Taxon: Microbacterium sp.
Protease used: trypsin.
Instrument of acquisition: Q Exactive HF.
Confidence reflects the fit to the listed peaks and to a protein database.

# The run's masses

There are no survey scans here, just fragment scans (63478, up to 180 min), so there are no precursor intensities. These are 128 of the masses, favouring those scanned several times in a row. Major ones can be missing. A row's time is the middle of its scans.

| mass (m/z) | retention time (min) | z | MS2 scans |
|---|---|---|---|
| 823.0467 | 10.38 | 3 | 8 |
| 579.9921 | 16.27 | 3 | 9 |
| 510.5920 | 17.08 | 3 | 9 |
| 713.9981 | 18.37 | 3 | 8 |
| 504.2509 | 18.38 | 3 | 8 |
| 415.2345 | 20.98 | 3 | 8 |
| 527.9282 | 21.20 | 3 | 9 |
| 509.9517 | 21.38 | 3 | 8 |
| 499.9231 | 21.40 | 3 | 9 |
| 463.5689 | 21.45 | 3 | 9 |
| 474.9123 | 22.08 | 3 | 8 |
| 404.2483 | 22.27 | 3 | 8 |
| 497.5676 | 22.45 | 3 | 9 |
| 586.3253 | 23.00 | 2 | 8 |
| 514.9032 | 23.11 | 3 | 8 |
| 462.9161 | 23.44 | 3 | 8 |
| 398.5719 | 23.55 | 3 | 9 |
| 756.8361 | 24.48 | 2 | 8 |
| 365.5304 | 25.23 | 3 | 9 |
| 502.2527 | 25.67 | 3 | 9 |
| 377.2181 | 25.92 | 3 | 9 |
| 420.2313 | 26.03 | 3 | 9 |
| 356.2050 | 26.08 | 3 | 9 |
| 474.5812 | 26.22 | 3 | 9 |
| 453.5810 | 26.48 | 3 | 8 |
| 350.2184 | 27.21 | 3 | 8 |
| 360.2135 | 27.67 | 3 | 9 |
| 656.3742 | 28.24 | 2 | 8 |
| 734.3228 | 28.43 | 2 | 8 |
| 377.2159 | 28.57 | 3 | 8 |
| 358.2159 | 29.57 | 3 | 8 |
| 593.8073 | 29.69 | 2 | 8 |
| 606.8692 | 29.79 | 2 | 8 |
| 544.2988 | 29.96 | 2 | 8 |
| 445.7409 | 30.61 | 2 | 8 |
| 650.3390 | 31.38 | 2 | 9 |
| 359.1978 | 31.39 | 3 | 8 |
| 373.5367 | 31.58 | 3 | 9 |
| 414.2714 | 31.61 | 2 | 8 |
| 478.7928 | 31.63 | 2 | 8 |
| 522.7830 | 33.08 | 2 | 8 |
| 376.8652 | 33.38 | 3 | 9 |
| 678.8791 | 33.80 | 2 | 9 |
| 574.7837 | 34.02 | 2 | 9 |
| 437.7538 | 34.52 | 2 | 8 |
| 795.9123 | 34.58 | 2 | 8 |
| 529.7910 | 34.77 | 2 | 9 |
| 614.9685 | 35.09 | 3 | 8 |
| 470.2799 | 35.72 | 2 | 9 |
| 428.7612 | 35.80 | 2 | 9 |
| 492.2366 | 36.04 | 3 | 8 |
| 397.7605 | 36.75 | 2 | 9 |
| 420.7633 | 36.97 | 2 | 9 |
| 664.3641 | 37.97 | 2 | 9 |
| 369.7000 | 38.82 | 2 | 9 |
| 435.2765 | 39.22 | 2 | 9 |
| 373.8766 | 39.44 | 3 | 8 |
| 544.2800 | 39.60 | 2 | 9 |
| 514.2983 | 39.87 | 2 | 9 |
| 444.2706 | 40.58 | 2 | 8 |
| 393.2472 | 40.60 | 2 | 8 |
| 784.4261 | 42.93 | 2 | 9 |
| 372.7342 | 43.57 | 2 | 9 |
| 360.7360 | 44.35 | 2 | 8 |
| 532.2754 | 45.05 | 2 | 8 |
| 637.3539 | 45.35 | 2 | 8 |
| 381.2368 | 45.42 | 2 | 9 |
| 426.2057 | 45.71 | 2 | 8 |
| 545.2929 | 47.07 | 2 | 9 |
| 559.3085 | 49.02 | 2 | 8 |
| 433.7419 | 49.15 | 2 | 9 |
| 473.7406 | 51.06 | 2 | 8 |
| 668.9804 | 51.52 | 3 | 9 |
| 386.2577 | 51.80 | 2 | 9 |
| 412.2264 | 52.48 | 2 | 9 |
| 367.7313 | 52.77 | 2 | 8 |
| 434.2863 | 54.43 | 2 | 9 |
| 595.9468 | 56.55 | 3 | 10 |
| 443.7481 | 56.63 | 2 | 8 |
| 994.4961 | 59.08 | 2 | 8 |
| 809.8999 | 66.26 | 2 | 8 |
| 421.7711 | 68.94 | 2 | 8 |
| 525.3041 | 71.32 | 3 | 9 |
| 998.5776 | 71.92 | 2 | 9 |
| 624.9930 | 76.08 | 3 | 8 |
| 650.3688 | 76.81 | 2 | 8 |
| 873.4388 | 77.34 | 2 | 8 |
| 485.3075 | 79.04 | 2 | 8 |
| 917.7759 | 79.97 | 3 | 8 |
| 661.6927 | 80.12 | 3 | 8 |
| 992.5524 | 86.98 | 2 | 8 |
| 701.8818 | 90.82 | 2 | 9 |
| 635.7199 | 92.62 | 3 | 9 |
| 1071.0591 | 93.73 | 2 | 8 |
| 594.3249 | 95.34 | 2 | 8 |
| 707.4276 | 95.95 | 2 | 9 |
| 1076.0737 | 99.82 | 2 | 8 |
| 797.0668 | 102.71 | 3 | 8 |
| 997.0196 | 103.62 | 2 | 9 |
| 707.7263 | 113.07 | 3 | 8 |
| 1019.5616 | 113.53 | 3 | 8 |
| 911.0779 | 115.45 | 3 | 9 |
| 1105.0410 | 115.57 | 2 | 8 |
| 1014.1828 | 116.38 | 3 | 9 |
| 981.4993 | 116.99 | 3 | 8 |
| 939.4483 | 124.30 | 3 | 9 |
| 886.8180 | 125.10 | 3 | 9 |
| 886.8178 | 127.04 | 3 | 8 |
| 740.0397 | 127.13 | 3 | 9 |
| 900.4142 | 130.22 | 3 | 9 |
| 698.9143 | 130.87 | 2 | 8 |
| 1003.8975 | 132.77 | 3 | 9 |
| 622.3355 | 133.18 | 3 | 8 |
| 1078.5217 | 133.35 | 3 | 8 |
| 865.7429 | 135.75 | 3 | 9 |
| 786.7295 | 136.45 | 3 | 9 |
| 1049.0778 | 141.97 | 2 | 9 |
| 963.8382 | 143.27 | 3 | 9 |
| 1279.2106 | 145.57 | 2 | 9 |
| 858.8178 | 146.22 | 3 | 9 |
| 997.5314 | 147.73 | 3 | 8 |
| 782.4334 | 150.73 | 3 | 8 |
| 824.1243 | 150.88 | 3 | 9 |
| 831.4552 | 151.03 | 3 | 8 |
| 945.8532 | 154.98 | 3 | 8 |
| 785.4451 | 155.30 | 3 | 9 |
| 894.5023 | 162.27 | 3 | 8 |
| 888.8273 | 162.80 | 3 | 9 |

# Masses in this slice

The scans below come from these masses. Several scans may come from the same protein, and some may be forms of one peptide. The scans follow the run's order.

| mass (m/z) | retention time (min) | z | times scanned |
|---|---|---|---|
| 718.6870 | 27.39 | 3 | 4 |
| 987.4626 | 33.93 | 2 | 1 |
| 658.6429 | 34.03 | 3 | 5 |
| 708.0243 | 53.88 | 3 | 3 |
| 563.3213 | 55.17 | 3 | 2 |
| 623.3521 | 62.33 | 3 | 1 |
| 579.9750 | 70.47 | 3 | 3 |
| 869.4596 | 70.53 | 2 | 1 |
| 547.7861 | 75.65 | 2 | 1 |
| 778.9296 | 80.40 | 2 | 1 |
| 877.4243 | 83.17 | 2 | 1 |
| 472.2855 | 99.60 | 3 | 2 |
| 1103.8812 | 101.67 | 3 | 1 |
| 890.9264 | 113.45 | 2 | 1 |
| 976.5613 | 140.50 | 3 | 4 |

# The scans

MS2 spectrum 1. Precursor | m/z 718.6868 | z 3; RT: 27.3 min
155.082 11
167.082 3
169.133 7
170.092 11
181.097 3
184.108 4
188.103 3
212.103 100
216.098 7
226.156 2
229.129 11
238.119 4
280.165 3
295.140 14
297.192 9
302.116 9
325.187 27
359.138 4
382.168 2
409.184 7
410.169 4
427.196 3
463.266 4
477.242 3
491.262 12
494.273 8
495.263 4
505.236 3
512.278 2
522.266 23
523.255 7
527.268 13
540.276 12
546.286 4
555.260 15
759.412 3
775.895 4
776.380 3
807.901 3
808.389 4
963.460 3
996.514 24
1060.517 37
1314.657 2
Ions assigned: 1060.517 is y11+ | 325.187 is internal PNI | 996.514 is y11-CH4SO+ | 522.266 is b6-H2O+ | 555.260 is internal PGM(ox)GPV | 295.140 is b4-H2O+ | 540.276 is b6+ | 302.116 is internal PGM(ox) | 216.098 is b3+ | 409.184 is b5-H2O+ | 523.255 is b6-NH3+ | 359.138 is internal PGM(ox)G | 546.286 is y6+ | 410.169 is b5-NH3+ | 775.895 is y17-CH4SO++ | 807.901 is y17++ | 188.103 is a3+ | 427.196 is b5+ | 963.460 is y10+ | 759.412 is y8+ | 512.278 is a6+
Potential peptides:
1. GGTPNIPGM(ox)GPVPGM(ox)GRPGASSK	90%

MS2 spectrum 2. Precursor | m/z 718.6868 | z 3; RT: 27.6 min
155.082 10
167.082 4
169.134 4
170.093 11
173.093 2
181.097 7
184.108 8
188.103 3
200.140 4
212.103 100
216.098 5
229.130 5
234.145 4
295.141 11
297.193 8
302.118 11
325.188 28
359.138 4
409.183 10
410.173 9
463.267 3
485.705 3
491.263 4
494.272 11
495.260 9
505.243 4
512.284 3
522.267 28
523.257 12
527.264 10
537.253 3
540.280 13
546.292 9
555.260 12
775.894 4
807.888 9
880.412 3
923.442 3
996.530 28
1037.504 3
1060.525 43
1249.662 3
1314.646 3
Same precursor as scan 1 and at about the same time. The peaks in common include scan 1's b3+, b6+, y6+, y11+ and y17++.
Ions assigned: 1060.525 is y11+ | 522.267 is b6-H2O+ | 325.188 is internal PNI | 996.530 is y11-CH4SO+ | 540.280 is b6+ | 523.257 is b6-NH3+ | 555.260 is internal PGM(ox)GPV | 295.141 is b4-H2O+ | 302.118 is internal PGM(ox) | 409.183 is b5-H2O+ | 410.173 is b5-NH3+ | 807.888 is y17++ | 546.292 is y6+ | 216.098 is b3+ | 775.894 is y17-CH4SO++ | 359.138 is internal PGM(ox)G | 234.145 is y2+ | 1249.662 is y14-CH4SO+ | 188.103 is a3+ | 512.284 is a6+ | 880.412 is b10-H2O+
Potential peptides:
1. GGTPNIPGM(ox)GPVPGM(ox)GRPGASSK	60%
2. another sequence or form	40%

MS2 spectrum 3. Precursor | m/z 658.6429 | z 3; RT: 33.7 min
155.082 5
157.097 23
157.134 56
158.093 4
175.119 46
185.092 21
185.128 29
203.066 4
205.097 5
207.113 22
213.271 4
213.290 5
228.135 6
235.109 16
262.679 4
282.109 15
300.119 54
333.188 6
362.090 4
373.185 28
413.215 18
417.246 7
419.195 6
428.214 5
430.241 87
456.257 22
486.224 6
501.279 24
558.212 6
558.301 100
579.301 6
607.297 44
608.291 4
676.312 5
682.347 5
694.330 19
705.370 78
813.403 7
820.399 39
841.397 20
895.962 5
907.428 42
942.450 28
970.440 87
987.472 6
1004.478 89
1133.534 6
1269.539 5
Ions assigned: 558.301 is y6+ | 1004.478 is y10+ | 970.440 is b8+ | 430.241 is y4+ | 705.370 is y7+ | 300.119 is internal PSD | 175.119 is y1+ | 607.297 is b5+ | 907.428 is y9+ | 820.399 is y8+ | 942.450 is a8+ | 373.185 is b3+ | 501.279 is y5+ | 157.097 is internal PS-CO | 207.113 is y4-NH3++ | 185.092 is internal PS | 841.397 is b7+ | 694.330 is b6+ | 413.215 is y4-NH3+ | 235.109 is internal SF | 282.109 is internal PSD-H2O | 813.403 is a7+ | 579.301 is a5+ | 333.188 is y3+ | 1133.534 is y11+ | 205.097 is internal FG | 1269.539 is b11+ | 676.312 is b6-H2O+ | 203.066 is internal SD | 158.093 is y1-NH3+
Potential peptides:
1. SERPHSFEPSDFGAPTGR	99%

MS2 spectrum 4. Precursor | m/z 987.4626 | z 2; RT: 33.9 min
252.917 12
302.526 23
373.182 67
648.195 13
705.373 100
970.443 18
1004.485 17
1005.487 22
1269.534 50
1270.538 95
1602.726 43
Same neutral mass as scan 3, in a different charge state and at about the same time. Recurring here: that scan's b3+, b8+, y7+ and y10+.
Ions assigned: 705.373 is y7+ | 373.182 is b3+ | 970.443 is b8+ | 1004.485 is y10+
Potential peptides:
1. SERPHSFEPSDFGAPTGR	60%
2. another sequence or form	40%

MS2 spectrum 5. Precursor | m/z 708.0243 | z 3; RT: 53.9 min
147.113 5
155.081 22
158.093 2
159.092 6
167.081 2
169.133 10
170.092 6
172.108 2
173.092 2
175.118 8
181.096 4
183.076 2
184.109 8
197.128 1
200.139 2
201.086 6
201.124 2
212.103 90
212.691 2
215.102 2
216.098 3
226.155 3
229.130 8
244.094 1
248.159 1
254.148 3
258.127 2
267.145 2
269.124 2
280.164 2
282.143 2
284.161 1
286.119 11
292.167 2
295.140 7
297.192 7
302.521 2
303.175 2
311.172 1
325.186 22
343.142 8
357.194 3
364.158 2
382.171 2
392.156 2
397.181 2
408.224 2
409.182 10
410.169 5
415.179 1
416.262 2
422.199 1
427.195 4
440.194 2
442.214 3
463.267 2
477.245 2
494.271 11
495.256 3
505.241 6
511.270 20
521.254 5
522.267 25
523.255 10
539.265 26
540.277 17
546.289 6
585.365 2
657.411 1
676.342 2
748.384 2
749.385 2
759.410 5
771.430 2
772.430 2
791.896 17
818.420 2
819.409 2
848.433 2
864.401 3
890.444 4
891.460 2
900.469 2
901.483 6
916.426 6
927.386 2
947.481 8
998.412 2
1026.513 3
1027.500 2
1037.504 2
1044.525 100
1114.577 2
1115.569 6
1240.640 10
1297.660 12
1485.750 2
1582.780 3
Against scan 1, this peptide measures about 31.99 Da lighter. Recurring here: that scan's b3+, b5+, b6+, y6+ and y8+. Moved by the same mass, divided by the ion's charge: scan 1's y17++ to 791.896.
Ions assigned: 1044.525 is y11+ | 539.265 is internal PGMGPV | 522.267 is b6-H2O+ | 325.186 is internal PNI | 540.277 is b6+ | 791.896 is y17++ | 1297.660 is y14+ | 286.119 is internal PGM | 409.182 is b5-H2O+ | 1240.640 is y13+ | 523.255 is b6-NH3+ | 343.142 is internal PGMG | 947.481 is y10+ | 295.140 is b4-H2O+ | 546.289 is y6+ | 410.169 is b5-NH3+ | 147.113 is y1+ | 759.410 is y8+ | 427.195 is b5+ | 890.444 is y9+ | 1026.513 is y11-H2O+ | 1582.780 is y17+ | 254.148 is internal GPV | 864.401 is b10-H2O+ | 216.098 is b3+ | 1027.500 is y11-NH3+ | 676.342 is b8-H2O+ | 1485.750 is y16+ | 848.433 is y18++ | 440.194 is internal PGMGP
Potential peptides:
1. GGTPNIPGMGPVPGMGRPGASSK	99%

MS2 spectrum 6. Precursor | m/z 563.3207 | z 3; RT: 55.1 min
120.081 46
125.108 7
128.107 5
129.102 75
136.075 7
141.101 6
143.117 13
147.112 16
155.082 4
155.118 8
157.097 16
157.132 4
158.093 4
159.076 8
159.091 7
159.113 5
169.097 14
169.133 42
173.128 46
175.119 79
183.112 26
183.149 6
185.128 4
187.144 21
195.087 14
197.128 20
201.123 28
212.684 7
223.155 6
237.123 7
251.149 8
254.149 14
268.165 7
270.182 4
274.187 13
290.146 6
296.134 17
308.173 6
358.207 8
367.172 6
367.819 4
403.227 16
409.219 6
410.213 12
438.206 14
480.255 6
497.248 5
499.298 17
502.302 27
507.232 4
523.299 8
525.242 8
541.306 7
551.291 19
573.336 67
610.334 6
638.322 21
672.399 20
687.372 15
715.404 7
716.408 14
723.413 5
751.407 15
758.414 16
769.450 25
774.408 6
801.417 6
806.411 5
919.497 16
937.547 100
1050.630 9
Ions assigned: 937.547 is y9+ | 175.119 is y1+ | 573.336 is y5+ | 173.128 is a2+ | 169.133 is internal PV-CO | 201.123 is b2+ | 502.302 is y4+ | 183.112 is b2-H2O+ | 769.450 is y7+ | 638.322 is b7+ | 197.128 is internal PV | 672.399 is y6+ | 296.134 is internal TGH | 403.227 is y3+ | 919.497 is b10+ | 751.407 is b8+ | 169.097 is internal PA | 195.087 is internal GH | 254.149 is b3-H2O+ | 1050.630 is y10+ | 159.076 is internal SA | 251.149 is internal HL | 268.165 is internal APV | 367.172 is internal ATGH | 409.219 is internal TGHL | 141.101 is internal PA-CO | 223.155 is internal HL-CO | 308.173 is internal GHL | 610.334 is a7+ | 290.146 is y2+ | 723.413 is a8+ | 158.093 is y1-NH3+ | 270.182 is internal VAV
Potential peptides:
1. LSAATGHLPAPVAVIDR	99%
Protein: Alanine racemase (PWF71_11400, A0AAJ5SHI1, Microbacterium maritypicum)

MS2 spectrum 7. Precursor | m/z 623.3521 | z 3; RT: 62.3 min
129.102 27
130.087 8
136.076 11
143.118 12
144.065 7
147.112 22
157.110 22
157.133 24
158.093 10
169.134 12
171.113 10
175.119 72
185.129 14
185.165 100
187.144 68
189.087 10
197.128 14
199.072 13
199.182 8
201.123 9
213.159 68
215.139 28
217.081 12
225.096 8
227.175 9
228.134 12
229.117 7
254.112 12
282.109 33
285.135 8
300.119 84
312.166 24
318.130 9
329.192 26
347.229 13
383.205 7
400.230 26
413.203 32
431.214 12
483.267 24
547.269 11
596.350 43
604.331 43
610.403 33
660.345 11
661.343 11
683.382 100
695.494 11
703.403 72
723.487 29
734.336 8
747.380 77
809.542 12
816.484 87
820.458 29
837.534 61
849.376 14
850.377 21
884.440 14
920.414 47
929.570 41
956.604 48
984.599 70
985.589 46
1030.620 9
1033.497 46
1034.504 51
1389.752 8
Ions assigned: 683.382 is y7-CH4SO+ | 747.380 is y7+ | 175.119 is y1+ | 984.599 is b9+ | 837.534 is b8+ | 956.604 is a9+ | 596.350 is y6-CH4SO+ | 610.403 is b6+ | 723.487 is b7+ | 329.192 is y3+ | 400.230 is y4+ | 312.166 is y3-NH3+ | 483.267 is y5-CH4SO+ | 157.110 is y1-H2O+ | 884.440 is y8+ | 228.134 is internal VGA | 695.494 is a7+ | 547.269 is y5+ | 660.345 is y6+ | 158.093 is y1-NH3+ | 383.205 is y4-NH3+
Potential peptides:
1. RLLVGALNFHSLM(ox)APGR	99%
Likely co-fragmented peptide: DTTLLVEQSIK, 2+, precursor 623.85. Ions: 147.112 is y1+ | 217.081 is b2+ | 318.130 is b3+ | 347.229 is y3+ | 431.214 is b4+ | 604.331 is y5+ | 703.403 is y6+ | 816.484 is y7+ | 929.570 is y8+ | 1030.620 is y9+

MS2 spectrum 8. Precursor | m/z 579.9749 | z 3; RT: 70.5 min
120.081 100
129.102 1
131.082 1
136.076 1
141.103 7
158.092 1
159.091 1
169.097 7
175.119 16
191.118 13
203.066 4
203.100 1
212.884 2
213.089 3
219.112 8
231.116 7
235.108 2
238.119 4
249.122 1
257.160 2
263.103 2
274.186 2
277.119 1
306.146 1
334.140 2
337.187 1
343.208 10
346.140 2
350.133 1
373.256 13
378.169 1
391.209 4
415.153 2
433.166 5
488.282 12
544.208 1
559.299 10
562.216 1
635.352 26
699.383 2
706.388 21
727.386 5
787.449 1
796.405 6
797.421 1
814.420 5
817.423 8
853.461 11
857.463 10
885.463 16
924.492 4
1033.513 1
Ions assigned: 120.081 is imm. F | 635.352 is y5+ | 706.388 is y6+ | 175.119 is y1+ | 885.463 is b9+ | 373.256 is y3+ | 191.118 is internal AF-CO | 488.282 is y4+ | 853.461 is y7+ | 857.463 is a9+ | 559.299 is b5+ | 219.112 is internal AF | 817.423 is y15-NH3++ | 169.097 is internal PA | 141.103 is internal PA-CO | 796.405 is b8-H2O+ | 814.420 is b8+ | 727.386 is b7+ | 391.209 is b3+ | 924.492 is y8+ | 274.186 is y2+ | 235.108 is b2+ | 257.160 is y2-NH3+ | 334.140 is internal AFD | 263.103 is internal FD | 158.092 is y1-NH3+ | 337.187 is internal PAPA | 306.146 is internal SAF
Potential peptides:
1. SFRPAPASAFAFDVVR	99%
Protein: Alanine racemase (PWF71_11400, A0AAJ5SHI1, Microbacterium maritypicum)

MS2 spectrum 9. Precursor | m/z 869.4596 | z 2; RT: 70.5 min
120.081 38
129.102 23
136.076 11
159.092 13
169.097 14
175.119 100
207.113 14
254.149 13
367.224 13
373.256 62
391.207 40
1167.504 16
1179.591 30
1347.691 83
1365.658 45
The same neutral mass as scan 8, at another charge and at about the same time. Shared peaks include scan 8's b3+, y1+ and y3+.
Ions assigned: 175.119 is y1+ | 1347.691 is y13+ | 373.256 is y3+ | 1365.658 is b13+ | 391.207 is b3+ | 120.081 is imm. F | 207.113 is a2+ | 169.097 is internal PA
Potential peptides:
1. SFRPAPASAFAFDVVR	60%
2. another sequence or form	40%
Protein: Alanine racemase (PWF71_11400, A0AAJ5SHI1, Microbacterium maritypicum), if the peptide is right

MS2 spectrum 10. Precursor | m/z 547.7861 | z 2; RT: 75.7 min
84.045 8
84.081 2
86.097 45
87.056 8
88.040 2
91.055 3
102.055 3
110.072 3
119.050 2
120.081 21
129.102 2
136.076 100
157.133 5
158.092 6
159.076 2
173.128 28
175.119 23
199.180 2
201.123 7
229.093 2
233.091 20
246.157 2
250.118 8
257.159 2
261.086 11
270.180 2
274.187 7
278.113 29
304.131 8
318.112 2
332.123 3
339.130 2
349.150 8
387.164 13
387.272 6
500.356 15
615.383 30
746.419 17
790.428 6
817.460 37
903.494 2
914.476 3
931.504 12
Ions assigned: 136.076 is imm. Y | 86.097 is imm. L/I | 817.460 is y7+ | 615.383 is y5+ | 278.113 is b2+ | 175.119 is y1+ | 746.419 is y6+ | 500.356 is y4+ | 931.504 is y8+ | 261.086 is b2-NH3+ | 87.056 is imm. N | 250.118 is a2+ | 349.150 is b3+ | 274.187 is y2+ | 387.272 is y3+ | 158.092 is y1-NH3+ | 914.476 is y8-NH3+ | 332.123 is b3-NH3+ | 88.040 is imm. D | 318.112 is internal AMD | 257.159 is y2-NH3+
Potential peptides:
1. YNAMDLLVR	99%
Protein: Alanine racemase (PWF71_11400, A0AAJ5SHI1, Microbacterium maritypicum)

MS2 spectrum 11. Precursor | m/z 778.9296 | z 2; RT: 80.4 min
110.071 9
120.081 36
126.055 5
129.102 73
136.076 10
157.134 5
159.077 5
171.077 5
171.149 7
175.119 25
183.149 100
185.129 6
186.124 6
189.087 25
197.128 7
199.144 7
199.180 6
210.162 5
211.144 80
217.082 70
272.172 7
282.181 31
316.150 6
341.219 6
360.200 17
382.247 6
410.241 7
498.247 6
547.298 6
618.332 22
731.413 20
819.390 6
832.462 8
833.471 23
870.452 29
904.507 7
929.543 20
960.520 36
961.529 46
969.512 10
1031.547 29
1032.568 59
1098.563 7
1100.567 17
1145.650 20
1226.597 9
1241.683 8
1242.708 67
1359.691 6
Ions assigned: 217.082 is b2+ | 120.081 is imm. F | 960.520 is y10+ | 282.181 is internal PLA | 1031.547 is y11+ | 175.119 is y1+ | 189.087 is a2+ | 618.332 is y6+ | 731.413 is y7+ | 1241.683 is y13+ | 832.462 is y8+ | 272.172 is y2+ | 547.298 is y5+ | 316.150 is b3+
Potential peptides:
1. SEVPLAGATIAGFAPR	99%

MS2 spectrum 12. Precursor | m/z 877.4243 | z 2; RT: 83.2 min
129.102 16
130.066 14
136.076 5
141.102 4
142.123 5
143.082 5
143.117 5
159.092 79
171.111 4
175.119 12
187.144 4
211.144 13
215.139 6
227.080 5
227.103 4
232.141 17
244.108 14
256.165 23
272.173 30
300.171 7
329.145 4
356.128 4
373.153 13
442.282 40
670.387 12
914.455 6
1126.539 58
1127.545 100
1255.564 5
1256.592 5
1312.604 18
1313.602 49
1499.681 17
Ions assigned: 159.092 is imm. W | 1126.539 is y10+ | 442.282 is y4+ | 272.173 is y2+ | 256.165 is b3+ | 1312.604 is y12+ | 244.108 is internal WG | 211.144 is internal LP | 373.153 is internal WGE | 175.119 is y1+ | 670.387 is y6+ | 300.171 is internal IW | 914.455 is y8+ | 143.082 is b2+ | 143.117 is internal GL-CO | 171.111 is internal GL | 227.103 is internal EP
Potential peptides:
1. AAIWGEPDEDLDGLPR	98%

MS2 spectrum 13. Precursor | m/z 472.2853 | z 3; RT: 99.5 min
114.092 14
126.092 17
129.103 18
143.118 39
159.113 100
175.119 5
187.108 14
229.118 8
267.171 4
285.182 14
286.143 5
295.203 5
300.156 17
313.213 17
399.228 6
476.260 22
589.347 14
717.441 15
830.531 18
Ions assigned: 159.113 is a2+ | 476.260 is y4+ | 830.531 is y7+ | 300.156 is internal LDA | 717.441 is y6+ | 187.108 is b2+ | 589.347 is y5+ | 229.118 is internal LD | 399.228 is internal VLDA | 175.119 is y1+
Potential peptides:
1. SVLDAVLKLPGFR	99%
Protein: Alanine racemase (PWF71_11400, A0AAJ5SHI1, Microbacterium maritypicum)

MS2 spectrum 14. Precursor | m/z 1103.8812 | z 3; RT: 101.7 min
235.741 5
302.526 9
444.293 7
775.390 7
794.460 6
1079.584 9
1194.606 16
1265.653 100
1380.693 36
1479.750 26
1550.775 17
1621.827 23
Ions assigned: 1265.653 is y11+ | 1380.693 is y12+ | 1479.750 is y13+ | 1621.827 is y15+ | 1550.775 is y14+ | 1194.606 is b12+ | 1079.584 is b11+ | 775.390 is y7+ | 444.293 is y4+ | 794.460 is b8+
Potential peptides:
1. EAGARPVLAVDDHEDLAAVDPFFVDTDVLGR	90%

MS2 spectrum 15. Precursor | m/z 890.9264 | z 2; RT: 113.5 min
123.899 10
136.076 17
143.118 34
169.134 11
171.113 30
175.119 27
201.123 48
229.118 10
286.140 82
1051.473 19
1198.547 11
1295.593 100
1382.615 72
Ions assigned: 1295.593 is y11+ | 286.140 is b3+ | 1382.615 is y12+ | 201.123 is internal IS | 143.118 is a2+ | 171.113 is b2+ | 175.119 is y1+ | 1051.473 is y9+ | 1198.547 is y10+ | 229.118 is internal DI
Potential peptides:
1. AVDISPFGEFGGWGWR	90%

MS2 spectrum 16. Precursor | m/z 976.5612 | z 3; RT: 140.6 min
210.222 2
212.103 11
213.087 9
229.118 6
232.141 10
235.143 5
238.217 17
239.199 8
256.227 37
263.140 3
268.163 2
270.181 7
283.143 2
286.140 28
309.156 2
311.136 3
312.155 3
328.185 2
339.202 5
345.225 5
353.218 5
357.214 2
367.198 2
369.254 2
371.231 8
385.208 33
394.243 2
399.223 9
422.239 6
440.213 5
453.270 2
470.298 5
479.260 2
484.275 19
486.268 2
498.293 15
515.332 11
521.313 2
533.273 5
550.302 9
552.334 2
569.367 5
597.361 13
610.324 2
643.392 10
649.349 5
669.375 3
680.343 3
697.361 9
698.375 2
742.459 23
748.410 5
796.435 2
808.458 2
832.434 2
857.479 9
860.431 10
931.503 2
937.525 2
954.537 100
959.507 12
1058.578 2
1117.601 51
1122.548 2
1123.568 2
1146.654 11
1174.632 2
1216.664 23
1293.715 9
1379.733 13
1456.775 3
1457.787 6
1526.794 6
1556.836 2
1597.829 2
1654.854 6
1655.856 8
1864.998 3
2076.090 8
Ions assigned: -
Potential peptides: none found

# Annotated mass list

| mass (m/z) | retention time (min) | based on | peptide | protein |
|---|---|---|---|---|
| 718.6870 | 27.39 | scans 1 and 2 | GGTPNIPGM(ox)GPVPGM(ox)GRPGASSK | - |
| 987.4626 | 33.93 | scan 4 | SERPHSFEPSDFGAPTGR (uncertain) | - |
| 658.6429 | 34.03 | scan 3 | SERPHSFEPSDFGAPTGR | - |
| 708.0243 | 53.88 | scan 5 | GGTPNIPGMGPVPGMGRPGASSK | - |
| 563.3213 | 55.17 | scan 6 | LSAATGHLPAPVAVIDR | Alanine racemase (A0AAJ5SHI1) |
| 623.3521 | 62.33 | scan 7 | RLLVGALNFHSLM(ox)APGR | - |
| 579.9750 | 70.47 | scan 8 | SFRPAPASAFAFDVVR | Alanine racemase (A0AAJ5SHI1) |
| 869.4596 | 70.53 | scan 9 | SFRPAPASAFAFDVVR (uncertain) | Alanine racemase (A0AAJ5SHI1), if the peptide is right |
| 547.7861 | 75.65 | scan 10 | YNAMDLLVR | Alanine racemase (A0AAJ5SHI1) |
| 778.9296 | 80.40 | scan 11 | SEVPLAGATIAGFAPR | - |
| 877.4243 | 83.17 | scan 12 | AAIWGEPDEDLDGLPR | - |
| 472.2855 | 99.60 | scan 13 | SVLDAVLKLPGFR | Alanine racemase (A0AAJ5SHI1) |
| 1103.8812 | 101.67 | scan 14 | EAGARPVLAVDDHEDLAAVDPFFVDTDVLGR | - |
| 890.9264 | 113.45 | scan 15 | AVDISPFGEFGGWGWR | - |
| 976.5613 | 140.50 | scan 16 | unassigned | - |

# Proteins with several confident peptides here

- Scans 6, 8, 10 and 13: 4 peptides of Alanine racemase (PWF71_11400, A0AAJ5SHI1, Microbacterium maritypicum). These scans cover residues 31-47, 52-60, 77-89 and 297-312 of its 415 residues. Scan 9 may belong here too.